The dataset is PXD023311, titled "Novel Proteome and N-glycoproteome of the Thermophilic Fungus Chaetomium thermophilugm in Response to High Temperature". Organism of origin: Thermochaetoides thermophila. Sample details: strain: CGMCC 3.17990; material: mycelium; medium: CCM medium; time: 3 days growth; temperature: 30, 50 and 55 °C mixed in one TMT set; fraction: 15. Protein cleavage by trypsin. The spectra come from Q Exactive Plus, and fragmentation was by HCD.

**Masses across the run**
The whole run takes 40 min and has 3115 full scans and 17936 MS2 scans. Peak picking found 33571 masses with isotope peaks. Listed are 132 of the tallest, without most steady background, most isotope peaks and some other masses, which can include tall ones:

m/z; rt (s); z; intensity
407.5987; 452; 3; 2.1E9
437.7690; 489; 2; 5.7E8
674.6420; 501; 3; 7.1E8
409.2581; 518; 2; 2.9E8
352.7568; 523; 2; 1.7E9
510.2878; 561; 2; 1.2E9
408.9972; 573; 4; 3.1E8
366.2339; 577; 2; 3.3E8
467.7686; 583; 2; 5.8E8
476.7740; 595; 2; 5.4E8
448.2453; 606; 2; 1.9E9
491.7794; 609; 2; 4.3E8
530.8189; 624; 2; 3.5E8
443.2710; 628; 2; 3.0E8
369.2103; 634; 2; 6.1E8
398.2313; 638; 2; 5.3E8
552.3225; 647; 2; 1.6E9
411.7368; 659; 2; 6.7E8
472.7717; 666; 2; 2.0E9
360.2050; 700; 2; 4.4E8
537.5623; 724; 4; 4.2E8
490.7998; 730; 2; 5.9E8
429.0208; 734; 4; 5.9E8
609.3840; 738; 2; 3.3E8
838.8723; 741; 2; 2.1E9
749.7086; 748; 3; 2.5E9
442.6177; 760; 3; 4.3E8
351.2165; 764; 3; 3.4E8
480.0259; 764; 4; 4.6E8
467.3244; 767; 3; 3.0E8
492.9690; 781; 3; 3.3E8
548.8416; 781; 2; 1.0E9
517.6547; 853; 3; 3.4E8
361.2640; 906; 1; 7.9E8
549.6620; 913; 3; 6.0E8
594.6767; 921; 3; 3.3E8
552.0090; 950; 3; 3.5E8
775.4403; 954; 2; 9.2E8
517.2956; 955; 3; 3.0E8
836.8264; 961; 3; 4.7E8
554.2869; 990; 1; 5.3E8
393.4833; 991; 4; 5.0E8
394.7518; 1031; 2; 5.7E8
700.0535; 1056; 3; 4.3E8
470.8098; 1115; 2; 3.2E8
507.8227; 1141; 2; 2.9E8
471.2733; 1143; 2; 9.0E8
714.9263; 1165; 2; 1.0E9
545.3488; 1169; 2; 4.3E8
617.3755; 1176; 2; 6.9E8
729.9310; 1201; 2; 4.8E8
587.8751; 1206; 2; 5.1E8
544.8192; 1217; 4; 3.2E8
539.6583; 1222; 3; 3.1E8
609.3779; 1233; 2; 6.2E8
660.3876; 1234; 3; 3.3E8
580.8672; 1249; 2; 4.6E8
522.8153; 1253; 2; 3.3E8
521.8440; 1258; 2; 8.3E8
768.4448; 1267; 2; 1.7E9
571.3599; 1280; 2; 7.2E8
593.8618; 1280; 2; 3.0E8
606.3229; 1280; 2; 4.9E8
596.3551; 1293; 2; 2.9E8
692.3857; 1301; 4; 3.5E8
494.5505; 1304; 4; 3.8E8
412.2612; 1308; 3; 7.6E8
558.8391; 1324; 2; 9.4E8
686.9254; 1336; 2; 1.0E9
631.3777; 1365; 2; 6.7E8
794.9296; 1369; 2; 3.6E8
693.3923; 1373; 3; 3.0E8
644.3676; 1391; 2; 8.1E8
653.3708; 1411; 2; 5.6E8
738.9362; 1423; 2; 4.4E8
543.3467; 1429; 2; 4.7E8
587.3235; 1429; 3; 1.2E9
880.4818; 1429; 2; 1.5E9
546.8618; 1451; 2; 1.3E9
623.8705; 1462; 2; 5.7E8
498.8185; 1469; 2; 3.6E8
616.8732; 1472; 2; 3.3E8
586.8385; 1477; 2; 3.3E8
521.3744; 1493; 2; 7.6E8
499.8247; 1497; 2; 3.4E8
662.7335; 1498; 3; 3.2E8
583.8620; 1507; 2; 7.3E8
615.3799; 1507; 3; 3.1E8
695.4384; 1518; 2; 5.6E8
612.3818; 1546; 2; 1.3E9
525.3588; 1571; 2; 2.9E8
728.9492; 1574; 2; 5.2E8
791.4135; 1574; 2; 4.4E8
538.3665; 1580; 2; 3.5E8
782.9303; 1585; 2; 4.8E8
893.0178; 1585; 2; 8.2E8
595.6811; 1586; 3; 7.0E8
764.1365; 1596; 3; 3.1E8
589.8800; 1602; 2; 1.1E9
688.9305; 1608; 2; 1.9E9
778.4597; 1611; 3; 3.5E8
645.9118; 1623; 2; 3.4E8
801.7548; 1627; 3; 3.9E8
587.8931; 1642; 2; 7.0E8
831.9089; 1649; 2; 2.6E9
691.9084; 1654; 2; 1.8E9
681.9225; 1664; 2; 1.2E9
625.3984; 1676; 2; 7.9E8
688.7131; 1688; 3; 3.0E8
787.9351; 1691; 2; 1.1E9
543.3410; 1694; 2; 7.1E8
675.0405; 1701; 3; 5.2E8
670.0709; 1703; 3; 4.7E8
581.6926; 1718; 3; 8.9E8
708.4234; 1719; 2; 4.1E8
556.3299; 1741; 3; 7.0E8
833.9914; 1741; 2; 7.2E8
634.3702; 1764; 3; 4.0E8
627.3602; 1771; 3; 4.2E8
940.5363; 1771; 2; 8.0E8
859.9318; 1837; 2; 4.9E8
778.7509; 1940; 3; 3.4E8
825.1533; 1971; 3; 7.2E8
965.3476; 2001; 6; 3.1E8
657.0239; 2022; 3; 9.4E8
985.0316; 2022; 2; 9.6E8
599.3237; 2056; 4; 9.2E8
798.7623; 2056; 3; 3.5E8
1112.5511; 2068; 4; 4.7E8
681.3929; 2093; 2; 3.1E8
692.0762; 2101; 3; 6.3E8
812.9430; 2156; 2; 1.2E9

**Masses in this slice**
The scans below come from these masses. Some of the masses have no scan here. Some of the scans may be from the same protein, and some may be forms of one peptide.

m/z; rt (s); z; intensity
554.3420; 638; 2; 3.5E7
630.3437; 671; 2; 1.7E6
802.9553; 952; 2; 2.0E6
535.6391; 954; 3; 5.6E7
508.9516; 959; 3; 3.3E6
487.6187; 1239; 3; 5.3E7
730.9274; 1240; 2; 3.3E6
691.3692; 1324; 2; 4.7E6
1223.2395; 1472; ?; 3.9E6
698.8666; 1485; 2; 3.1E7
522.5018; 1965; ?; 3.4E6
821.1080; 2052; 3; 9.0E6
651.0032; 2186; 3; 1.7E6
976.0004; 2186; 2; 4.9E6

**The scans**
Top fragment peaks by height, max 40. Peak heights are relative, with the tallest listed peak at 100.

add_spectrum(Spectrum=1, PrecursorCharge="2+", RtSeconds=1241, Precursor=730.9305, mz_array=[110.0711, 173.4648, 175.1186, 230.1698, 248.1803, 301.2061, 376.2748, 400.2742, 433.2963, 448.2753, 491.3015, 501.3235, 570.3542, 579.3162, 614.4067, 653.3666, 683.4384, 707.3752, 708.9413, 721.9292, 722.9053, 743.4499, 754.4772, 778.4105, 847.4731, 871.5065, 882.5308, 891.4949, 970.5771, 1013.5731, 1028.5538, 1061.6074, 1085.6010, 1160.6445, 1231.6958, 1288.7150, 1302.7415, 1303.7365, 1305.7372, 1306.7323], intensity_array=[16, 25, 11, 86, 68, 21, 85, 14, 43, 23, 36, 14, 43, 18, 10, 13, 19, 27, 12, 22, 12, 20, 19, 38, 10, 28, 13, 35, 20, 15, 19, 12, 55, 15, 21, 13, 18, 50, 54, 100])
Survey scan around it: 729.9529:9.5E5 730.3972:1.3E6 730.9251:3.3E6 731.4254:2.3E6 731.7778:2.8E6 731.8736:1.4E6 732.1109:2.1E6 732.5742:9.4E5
Peak identities: 110.0711 -> imm. H; 230.1698 -> intact tag; 301.2061 -> b_1; 376.2748 -> y_1; 433.2963 -> y_2; 448.2753 -> b_2; 570.3542 -> y_3; 579.3162 -> b_3; 683.4384 -> y_4; 707.3752 -> b_4; 754.4772 -> y_5; 778.4105 -> b_5; 882.5308 -> y_6; 891.4949 -> b_6; 1013.5731 -> y_7; 1028.5538 -> b_7; 1160.6445 -> y_8
Rank 1: [TMT6plex]-AFMQALHGK[TMT6plex] 90%
Source protein: Sterol 24-C-methyltransferase (CTHT_0006340, G0RYD9, Chaetomium thermophilum)

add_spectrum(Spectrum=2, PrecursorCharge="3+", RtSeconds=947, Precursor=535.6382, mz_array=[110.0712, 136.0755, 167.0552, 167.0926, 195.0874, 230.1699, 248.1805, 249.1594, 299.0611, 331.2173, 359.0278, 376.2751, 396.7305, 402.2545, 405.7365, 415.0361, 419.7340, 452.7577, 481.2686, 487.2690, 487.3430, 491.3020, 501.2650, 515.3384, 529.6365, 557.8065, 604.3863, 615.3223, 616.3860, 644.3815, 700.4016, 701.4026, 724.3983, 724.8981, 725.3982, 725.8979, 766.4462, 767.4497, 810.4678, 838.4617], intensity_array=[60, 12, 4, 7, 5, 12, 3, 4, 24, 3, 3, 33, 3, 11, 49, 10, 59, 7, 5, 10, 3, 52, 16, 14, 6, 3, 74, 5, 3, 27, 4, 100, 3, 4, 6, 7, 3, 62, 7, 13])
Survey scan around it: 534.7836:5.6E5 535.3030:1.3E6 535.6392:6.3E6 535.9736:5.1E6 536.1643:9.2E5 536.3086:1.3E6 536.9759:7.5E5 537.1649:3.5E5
Peak identities: 110.0712 -> imm. H; 136.0755 -> imm. Y; 167.0926 -> int GH-CO; 195.0874 -> int GH; 230.1699 -> intact tag; 331.2173 -> b_1; 376.2751 -> y_1; 402.2545 -> b_2; 419.7340 -> b_6(2+); 452.7577 -> y_5(2+); 481.2686 -> y_6(2+); 487.3430 -> a_3; 491.3020 -> y_2; 501.2650 -> b_7(2+); 515.3384 -> b_3; 529.6365 -> p-H2O(3+); 557.8065 -> b_8(2+); 604.3863 -> y_3; 615.3223 -> b_9(2+); 616.3860 -> a_4; 644.3815 -> b_4; 701.4026 -> b_5; 767.4497 -> y_4; 810.4678 -> a_6; 838.4617 -> b_6
Rank 1: [TMT6plex]-TAIEGHYIDK[TMT6plex] 99%
Source protein: 40S ribosomal protein S11-like protein (CTHT_0060290, G0SF00, Chaetomium thermophilum)

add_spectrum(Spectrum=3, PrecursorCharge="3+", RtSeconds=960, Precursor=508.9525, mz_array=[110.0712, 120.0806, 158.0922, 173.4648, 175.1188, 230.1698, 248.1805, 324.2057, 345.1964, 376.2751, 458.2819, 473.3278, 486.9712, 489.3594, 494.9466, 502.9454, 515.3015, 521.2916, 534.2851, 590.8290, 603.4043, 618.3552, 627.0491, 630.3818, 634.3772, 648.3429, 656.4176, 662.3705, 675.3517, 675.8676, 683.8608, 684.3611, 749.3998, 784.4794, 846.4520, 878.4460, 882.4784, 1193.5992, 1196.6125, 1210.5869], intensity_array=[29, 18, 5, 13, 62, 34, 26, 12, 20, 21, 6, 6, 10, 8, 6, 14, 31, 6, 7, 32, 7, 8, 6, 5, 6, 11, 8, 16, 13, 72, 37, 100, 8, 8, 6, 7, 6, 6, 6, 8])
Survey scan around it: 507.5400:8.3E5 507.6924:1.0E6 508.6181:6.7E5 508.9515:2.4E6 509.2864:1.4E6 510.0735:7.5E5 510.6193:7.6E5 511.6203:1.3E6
Peak identities: 120.0806 -> imm. F; 158.0922 -> y_1-NH3; 175.1188 -> y_1; 230.1698 -> intact tag; 324.2057 -> y_3(2+); 345.1964 -> b_1; 458.2819 -> b_2; 502.9454 -> p-H2O(3+); 515.3015 -> b_3; 534.2851 -> y_7(2+); 590.8290 -> y_8(2+); 618.3552 -> b_7(2+); 630.3818 -> y_3-NH3; 634.3772 -> a_4; 662.3705 -> b_4; 675.8676 -> b_8(2+); 749.3998 -> b_5; 846.4520 -> y_5-NH3; 878.4460 -> b_6
Rank 1: [TMT6plex]-DLGFSEK[TMT6plex]DR 99%
Source protein: Adenylyl-sulfate kinase (CTHT_0059340, G0SEQ6, Chaetomium thermophilum)

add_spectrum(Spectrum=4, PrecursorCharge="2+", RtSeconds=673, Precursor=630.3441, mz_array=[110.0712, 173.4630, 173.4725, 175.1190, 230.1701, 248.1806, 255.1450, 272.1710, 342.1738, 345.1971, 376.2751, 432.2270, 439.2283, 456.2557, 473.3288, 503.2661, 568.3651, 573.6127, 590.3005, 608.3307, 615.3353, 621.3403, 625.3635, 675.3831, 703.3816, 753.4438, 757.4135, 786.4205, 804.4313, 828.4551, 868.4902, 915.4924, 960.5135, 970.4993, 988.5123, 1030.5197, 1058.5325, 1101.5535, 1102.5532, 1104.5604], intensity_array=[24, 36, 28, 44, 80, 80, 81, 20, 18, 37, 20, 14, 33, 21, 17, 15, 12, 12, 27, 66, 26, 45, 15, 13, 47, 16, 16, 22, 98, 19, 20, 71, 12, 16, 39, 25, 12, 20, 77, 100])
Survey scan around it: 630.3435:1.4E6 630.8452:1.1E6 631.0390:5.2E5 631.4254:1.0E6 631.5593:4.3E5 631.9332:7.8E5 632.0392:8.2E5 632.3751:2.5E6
Peak identities: 175.1190 -> y_1; 230.1701 -> intact tag; 255.1450 -> y_2-NH3; 272.1710 -> y_2; 342.1738 -> y_3-NH3; 345.1971 -> b_1; 432.2270 -> b_2; 439.2283 -> y_4-NH3; 456.2557 -> y_4; 503.2661 -> b_3; 590.3005 -> b_4; 621.3403 -> p-H2O(2+); 675.3831 -> a_5; 703.3816 -> b_5; 757.4135 -> y_7; 786.4205 -> b_6-H2O; 804.4313 -> b_6; 828.4551 -> y_8; 915.4924 -> y_9; 960.5135 -> a_8; 970.4993 -> b_8-H2O; 988.5123 -> b_8
Rank 1: [TMT6plex]-DSASLTPSPR 99%
Source protein: ubiquitinyl hydrolase 1 (CTHT_0028890, G0S7U9, Chaetomium thermophilum)

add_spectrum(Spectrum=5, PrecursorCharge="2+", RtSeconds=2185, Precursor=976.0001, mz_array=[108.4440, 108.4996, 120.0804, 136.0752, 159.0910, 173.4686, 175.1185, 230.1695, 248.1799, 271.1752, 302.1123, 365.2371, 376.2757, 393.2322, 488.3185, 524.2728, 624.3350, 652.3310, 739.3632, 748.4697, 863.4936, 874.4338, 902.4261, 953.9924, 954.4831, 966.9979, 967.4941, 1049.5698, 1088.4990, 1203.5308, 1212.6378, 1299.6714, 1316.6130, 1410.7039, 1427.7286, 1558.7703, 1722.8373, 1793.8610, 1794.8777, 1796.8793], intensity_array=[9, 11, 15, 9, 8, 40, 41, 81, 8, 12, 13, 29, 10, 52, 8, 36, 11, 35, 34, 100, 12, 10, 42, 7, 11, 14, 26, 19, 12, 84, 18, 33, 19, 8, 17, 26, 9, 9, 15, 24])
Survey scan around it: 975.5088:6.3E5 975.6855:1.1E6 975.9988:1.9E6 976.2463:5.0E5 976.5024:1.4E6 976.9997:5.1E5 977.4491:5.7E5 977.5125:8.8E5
Peak identities: 120.0804 -> imm. F; 136.0752 -> imm. Y; 159.0910 -> imm. W; 175.1185 -> y_1; 230.1695 -> intact tag; 271.1752 -> y_2-NH3; 302.1123 -> int WD; 365.2371 -> a_1; 393.2322 -> b_1; 488.3185 -> y_4; 524.2728 -> b_2; 624.3350 -> a_3; 652.3310 -> b_3; 739.3632 -> b_4; 748.4697 -> y_6; 863.4936 -> y_7; 874.4338 -> a_5; 902.4261 -> b_5; 966.9979 -> p-H2O(2+); 967.4941 -> p-NH3(2+); 1049.5698 -> y_8; 1088.4990 -> b_6; 1203.5308 -> b_7; 1212.6378 -> y_9; 1299.6714 -> y_10; 1316.6130 -> b_8; 1410.7039 -> y_11-NH3; 1427.7286 -> y_11; 1558.7703 -> y_12
Rank 1: [TMT6plex]-YMQSYWDLFTVLR 99%
Source protein: Sterol 24-C-methyltransferase (CTHT_0006340, G0RYD9, Chaetomium thermophilum)

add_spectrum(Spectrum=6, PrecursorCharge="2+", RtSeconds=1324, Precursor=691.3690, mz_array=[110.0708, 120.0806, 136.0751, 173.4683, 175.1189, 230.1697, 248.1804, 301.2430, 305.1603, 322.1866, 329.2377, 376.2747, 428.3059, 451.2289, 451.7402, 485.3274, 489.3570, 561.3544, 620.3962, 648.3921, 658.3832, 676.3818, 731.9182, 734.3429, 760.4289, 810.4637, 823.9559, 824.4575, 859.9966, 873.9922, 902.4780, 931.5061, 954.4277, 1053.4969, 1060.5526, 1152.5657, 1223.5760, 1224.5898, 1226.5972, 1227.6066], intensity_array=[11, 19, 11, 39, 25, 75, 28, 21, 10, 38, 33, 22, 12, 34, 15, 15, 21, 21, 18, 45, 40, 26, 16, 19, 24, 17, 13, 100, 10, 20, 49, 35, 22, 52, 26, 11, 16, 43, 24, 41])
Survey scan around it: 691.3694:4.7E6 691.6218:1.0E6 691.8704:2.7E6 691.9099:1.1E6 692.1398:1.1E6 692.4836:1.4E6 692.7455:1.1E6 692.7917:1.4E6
Peak identities: 120.0806 -> imm. F; 136.0751 -> imm. Y; 175.1189 -> y_1; 230.1697 -> intact tag; 301.2430 -> a_1; 305.1603 -> y_2-NH3; 322.1866 -> y_2; 329.2377 -> b_1; 428.3059 -> b_2; 451.2289 -> y_3; 485.3274 -> b_3; 620.3962 -> a_4; 648.3921 -> b_4; 734.3429 -> y_6; 931.5061 -> b_7; 954.4277 -> y_8; 1053.4969 -> y_9; 1060.5526 -> b_8
Rank 1: [TMT6plex]-VVGYPADEFR 99%
Source protein: Elongation of fatty acids protein (CTHT_0028400, G0S7J8, Chaetomium thermophilum)

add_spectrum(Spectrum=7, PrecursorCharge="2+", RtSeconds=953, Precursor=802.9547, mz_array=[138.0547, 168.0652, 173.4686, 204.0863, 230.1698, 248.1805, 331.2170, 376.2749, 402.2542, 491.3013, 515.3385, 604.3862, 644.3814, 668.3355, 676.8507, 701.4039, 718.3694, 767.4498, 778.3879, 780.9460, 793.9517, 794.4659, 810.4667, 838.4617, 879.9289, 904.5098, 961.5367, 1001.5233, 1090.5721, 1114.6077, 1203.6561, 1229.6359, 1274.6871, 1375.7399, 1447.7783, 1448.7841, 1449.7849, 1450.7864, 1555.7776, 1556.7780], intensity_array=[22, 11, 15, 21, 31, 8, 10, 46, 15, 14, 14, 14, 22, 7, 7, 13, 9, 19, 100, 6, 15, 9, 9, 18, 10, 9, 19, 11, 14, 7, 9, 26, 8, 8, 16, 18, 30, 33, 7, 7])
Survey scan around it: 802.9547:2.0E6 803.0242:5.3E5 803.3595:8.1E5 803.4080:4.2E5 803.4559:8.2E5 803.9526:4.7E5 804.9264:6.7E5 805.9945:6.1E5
Same neutral mass as scan 2, at another charge and at about the same time. Recurring here: scan 2's b_3, b_4, b_5, b_6, y_1, y_2, y_3 and y_4.
Peak identities: 230.1698 -> intact tag; 331.2170 -> b_1; 376.2749 -> y_1; 402.2542 -> b_2; 491.3013 -> y_2; 515.3385 -> b_3; 604.3862 -> y_3; 644.3814 -> b_4; 701.4039 -> b_5; 767.4498 -> y_4; 793.9517 -> p-H2O(2+); 810.4667 -> a_6; 838.4617 -> b_6; 904.5098 -> y_5; 961.5367 -> y_6; 1001.5233 -> b_7; 1090.5721 -> y_7; 1114.6077 -> b_8; 1203.6561 -> y_8; 1229.6359 -> b_9; 1274.6871 -> y_9
Rank 1: [TMT6plex]-TAIEGHYIDK[TMT6plex] 99%
Source protein: 40S ribosomal protein S11-like protein (CTHT_0060290, G0SF00, Chaetomium thermophilum)

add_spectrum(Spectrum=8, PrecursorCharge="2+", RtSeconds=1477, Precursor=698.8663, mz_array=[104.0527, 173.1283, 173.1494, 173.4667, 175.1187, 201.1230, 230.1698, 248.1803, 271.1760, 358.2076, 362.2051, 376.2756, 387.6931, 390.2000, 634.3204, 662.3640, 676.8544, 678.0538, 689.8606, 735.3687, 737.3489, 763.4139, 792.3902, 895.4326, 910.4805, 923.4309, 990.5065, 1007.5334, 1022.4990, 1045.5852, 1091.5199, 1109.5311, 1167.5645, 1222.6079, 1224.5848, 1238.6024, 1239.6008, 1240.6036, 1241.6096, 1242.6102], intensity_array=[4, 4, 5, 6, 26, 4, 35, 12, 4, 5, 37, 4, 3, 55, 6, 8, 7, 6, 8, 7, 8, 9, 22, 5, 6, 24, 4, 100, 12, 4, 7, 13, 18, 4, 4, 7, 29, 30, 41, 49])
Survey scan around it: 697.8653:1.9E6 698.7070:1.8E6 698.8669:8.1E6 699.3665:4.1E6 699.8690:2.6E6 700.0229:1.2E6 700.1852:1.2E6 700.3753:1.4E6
Peak identities: 104.0527 -> imm. M; 173.1283 -> int SI-CO; 175.1187 -> y_1; 201.1230 -> int SI; 230.1698 -> intact tag; 271.1760 -> y_2-NH3; 358.2076 -> y_3-NH3; 362.2051 -> a_1; 390.2000 -> b_1; 634.3204 -> b_3; 662.3640 -> y_6; 689.8606 -> p-H2O(2+); 735.3687 -> b_4; 763.4139 -> y_7; 792.3902 -> b_5; 895.4326 -> a_6; 910.4805 -> y_8; 923.4309 -> b_6; 990.5065 -> y_9-NH3; 1007.5334 -> y_9; 1022.4990 -> b_7; 1091.5199 -> b_8-H2O; 1109.5311 -> b_8; 1222.6079 -> b_9
Rank 1: [TMT6plex]-C[Carbamidomethyl]PFTGMVSIR 99%
Source protein: 40S ribosomal protein S11-like protein (CTHT_0060290, G0SF00, Chaetomium thermophilum)

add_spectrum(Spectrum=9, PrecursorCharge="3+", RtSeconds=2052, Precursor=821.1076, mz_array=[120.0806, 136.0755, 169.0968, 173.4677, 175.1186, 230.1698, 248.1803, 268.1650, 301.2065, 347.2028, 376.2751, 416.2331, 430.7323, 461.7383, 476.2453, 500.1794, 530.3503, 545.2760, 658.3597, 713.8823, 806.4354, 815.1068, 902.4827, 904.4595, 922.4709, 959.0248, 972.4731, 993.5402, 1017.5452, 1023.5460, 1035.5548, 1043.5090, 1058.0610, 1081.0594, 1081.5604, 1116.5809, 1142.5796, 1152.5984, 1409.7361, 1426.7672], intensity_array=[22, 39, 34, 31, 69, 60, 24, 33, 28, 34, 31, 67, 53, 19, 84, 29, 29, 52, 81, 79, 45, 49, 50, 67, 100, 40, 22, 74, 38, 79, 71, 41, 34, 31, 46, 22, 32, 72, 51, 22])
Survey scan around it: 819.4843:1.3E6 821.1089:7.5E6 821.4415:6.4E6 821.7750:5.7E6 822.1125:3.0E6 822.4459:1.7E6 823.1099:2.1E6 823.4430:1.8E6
Peak identities: 136.0755 -> imm. Y; 169.0968 -> int PA; 175.1186 -> y_1; 230.1698 -> intact tag; 268.1650 -> int PAV; 301.2065 -> b_1; 347.2028 -> y_3; 416.2331 -> b_2; 430.7323 -> y_7(2+); 476.2453 -> y_4; 545.2760 -> b_3; 658.3597 -> b_4; 713.8823 -> y_13(2+); 815.1068 -> p-H2O(3+); 902.4827 -> y_16(2+); 904.4595 -> b_6-H2O; 922.4709 -> b_6; 959.0248 -> y_17(2+); 972.4731 -> y_8-NH3; 993.5402 -> b_16(2+); 1017.5452 -> b_7-H2O; 1023.5460 -> y_18(2+); 1035.5548 -> b_7; 1043.5090 -> y_9-NH3; 1058.0610 -> b_17(2+); 1081.0594 -> y_19(2+); 1081.5604 -> y_19(2+) iso1; 1142.5796 -> y_10-NH3; 1409.7361 -> y_13-NH3; 1426.7672 -> y_13
Rank 1: [TMT6plex]-ADELYTIPAVVAEIRDEATR 99%
Source protein: 20S-pre-rRNA D-site endonuclease NOB1 (CTHT_0027560, G0S762, Chaetomium thermophilum)

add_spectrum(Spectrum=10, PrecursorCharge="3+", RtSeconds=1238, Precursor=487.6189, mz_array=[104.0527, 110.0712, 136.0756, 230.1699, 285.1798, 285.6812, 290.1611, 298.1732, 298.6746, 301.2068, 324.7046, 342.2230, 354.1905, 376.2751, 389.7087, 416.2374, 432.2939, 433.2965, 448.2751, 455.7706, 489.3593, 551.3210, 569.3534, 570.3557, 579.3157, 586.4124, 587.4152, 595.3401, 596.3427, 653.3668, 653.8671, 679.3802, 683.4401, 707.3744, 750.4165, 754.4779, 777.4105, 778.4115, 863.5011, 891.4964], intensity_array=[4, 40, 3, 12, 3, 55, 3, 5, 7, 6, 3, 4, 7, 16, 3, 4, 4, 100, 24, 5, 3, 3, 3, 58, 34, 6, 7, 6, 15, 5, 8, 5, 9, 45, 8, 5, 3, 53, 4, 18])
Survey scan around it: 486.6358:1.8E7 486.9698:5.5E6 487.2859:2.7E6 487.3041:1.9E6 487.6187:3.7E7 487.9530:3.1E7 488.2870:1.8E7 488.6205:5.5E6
Same neutral mass as scan 1, at another charge and at about the same time. The peaks in common include scan 1's b_4, b_5, b_6, y_1, y_2, y_3, y_4 and y_5.
Peak identities: 104.0527 -> imm. M; 110.0712 -> imm. H; 230.1699 -> intact tag; 285.6812 -> y_3(2+); 301.2068 -> b_1; 342.2230 -> y_4(2+); 376.2751 -> y_1; 433.2965 -> y_2; 448.2751 -> b_2; 551.3210 -> a_3; 570.3557 -> y_3; 579.3157 -> b_3; 679.3802 -> a_4; 683.4401 -> y_4; 707.3744 -> b_4; 750.4165 -> a_5; 754.4779 -> y_5; 778.4115 -> b_5; 863.5011 -> a_6; 891.4964 -> b_6
Rank 1: [TMT6plex]-AFMQALHGK[TMT6plex] 99%
Source protein: Sterol 24-C-methyltransferase (CTHT_0006340, G0RYD9, Chaetomium thermophilum)

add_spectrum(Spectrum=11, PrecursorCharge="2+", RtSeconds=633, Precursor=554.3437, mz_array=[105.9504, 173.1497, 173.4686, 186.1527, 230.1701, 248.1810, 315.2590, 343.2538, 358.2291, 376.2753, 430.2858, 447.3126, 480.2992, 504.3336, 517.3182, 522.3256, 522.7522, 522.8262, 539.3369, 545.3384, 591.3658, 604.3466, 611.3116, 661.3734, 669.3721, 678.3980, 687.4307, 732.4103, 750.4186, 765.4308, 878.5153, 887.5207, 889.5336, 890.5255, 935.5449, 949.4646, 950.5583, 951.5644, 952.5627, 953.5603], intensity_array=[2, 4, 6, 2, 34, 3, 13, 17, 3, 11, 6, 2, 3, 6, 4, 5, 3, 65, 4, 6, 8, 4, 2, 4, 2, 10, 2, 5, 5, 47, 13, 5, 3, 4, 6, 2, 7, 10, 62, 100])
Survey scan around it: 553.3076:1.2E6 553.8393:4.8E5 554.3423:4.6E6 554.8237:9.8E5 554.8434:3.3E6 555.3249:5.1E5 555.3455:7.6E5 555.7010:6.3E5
Peak identities: 230.1701 -> intact tag; 315.2590 -> a_1; 343.2538 -> b_1; 376.2753 -> y_1; 430.2858 -> b_2; 447.3126 -> y_2; 504.3336 -> y_3; 517.3182 -> b_3; 545.3384 -> p-H2O(2+); 591.3658 -> y_4; 604.3466 -> b_4; 661.3734 -> b_5; 678.3980 -> y_5; 732.4103 -> b_6; 765.4308 -> y_6
Rank 1: [TMT6plex]-ISSSGAK[TMT6plex] 99%
Source protein: Dolichyl-diphosphooligosaccharide--protein glycosyltransferase subunit STT3 (CTHT_0009650, G0S0D7, Chaetomium thermophilum)

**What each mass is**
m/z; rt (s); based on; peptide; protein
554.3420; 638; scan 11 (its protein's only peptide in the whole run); [TMT6plex]-ISSSGAK[TMT6plex]; Dolichyl-diphosphooligosaccharide--protein glycosyltransferase subunit STT3 (G0S0D7) (rests on one peptide)
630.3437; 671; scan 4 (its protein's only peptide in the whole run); [TMT6plex]-DSASLTPSPR; ubiquitinyl hydrolase 1 (G0S7U9) (rests on one peptide)
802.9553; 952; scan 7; [TMT6plex]-TAIEGHYIDK[TMT6plex]; 40S ribosomal protein S11-like protein (G0SF00)
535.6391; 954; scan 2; [TMT6plex]-TAIEGHYIDK[TMT6plex]; 40S ribosomal protein S11-like protein (G0SF00)
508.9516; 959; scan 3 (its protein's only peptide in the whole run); [TMT6plex]-DLGFSEK[TMT6plex]DR; Adenylyl-sulfate kinase (G0SEQ6) (rests on one peptide)
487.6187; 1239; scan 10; [TMT6plex]-AFMQALHGK[TMT6plex]; Sterol 24-C-methyltransferase (G0RYD9)
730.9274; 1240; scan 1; [TMT6plex]-AFMQALHGK[TMT6plex]; Sterol 24-C-methyltransferase (G0RYD9)
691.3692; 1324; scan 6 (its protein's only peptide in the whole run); [TMT6plex]-VVGYPADEFR; Elongation of fatty acids protein (G0S7J8) (rests on one peptide)
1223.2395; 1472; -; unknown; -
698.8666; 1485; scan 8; [TMT6plex]-C[Carbamidomethyl]PFTGMVSIR; 40S ribosomal protein S11-like protein (G0SF00)
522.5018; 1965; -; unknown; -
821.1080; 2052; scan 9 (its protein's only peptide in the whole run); [TMT6plex]-ADELYTIPAVVAEIRDEATR; 20S-pre-rRNA D-site endonuclease NOB1 (G0S762) (rests on one peptide)
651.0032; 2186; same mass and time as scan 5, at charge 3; [TMT6plex]-YMQSYWDLFTVLR; Sterol 24-C-methyltransferase (G0RYD9)
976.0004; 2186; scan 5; [TMT6plex]-YMQSYWDLFTVLR; Sterol 24-C-methyltransferase (G0RYD9)

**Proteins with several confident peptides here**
- Scans 1, 5 and 10: 2 peptides of Sterol 24-C-methyltransferase (CTHT_0006340, G0RYD9, Chaetomium thermophilum). These scans cover residues 20-28 and 308-320 of its 382 residues.
- Scans 2, 7 and 8: 2 peptides of 40S ribosomal protein S11-like protein (CTHT_0060290, G0SF00, Chaetomium thermophilum). These scans cover residues 52-61 and 63-72 of its 161 residues.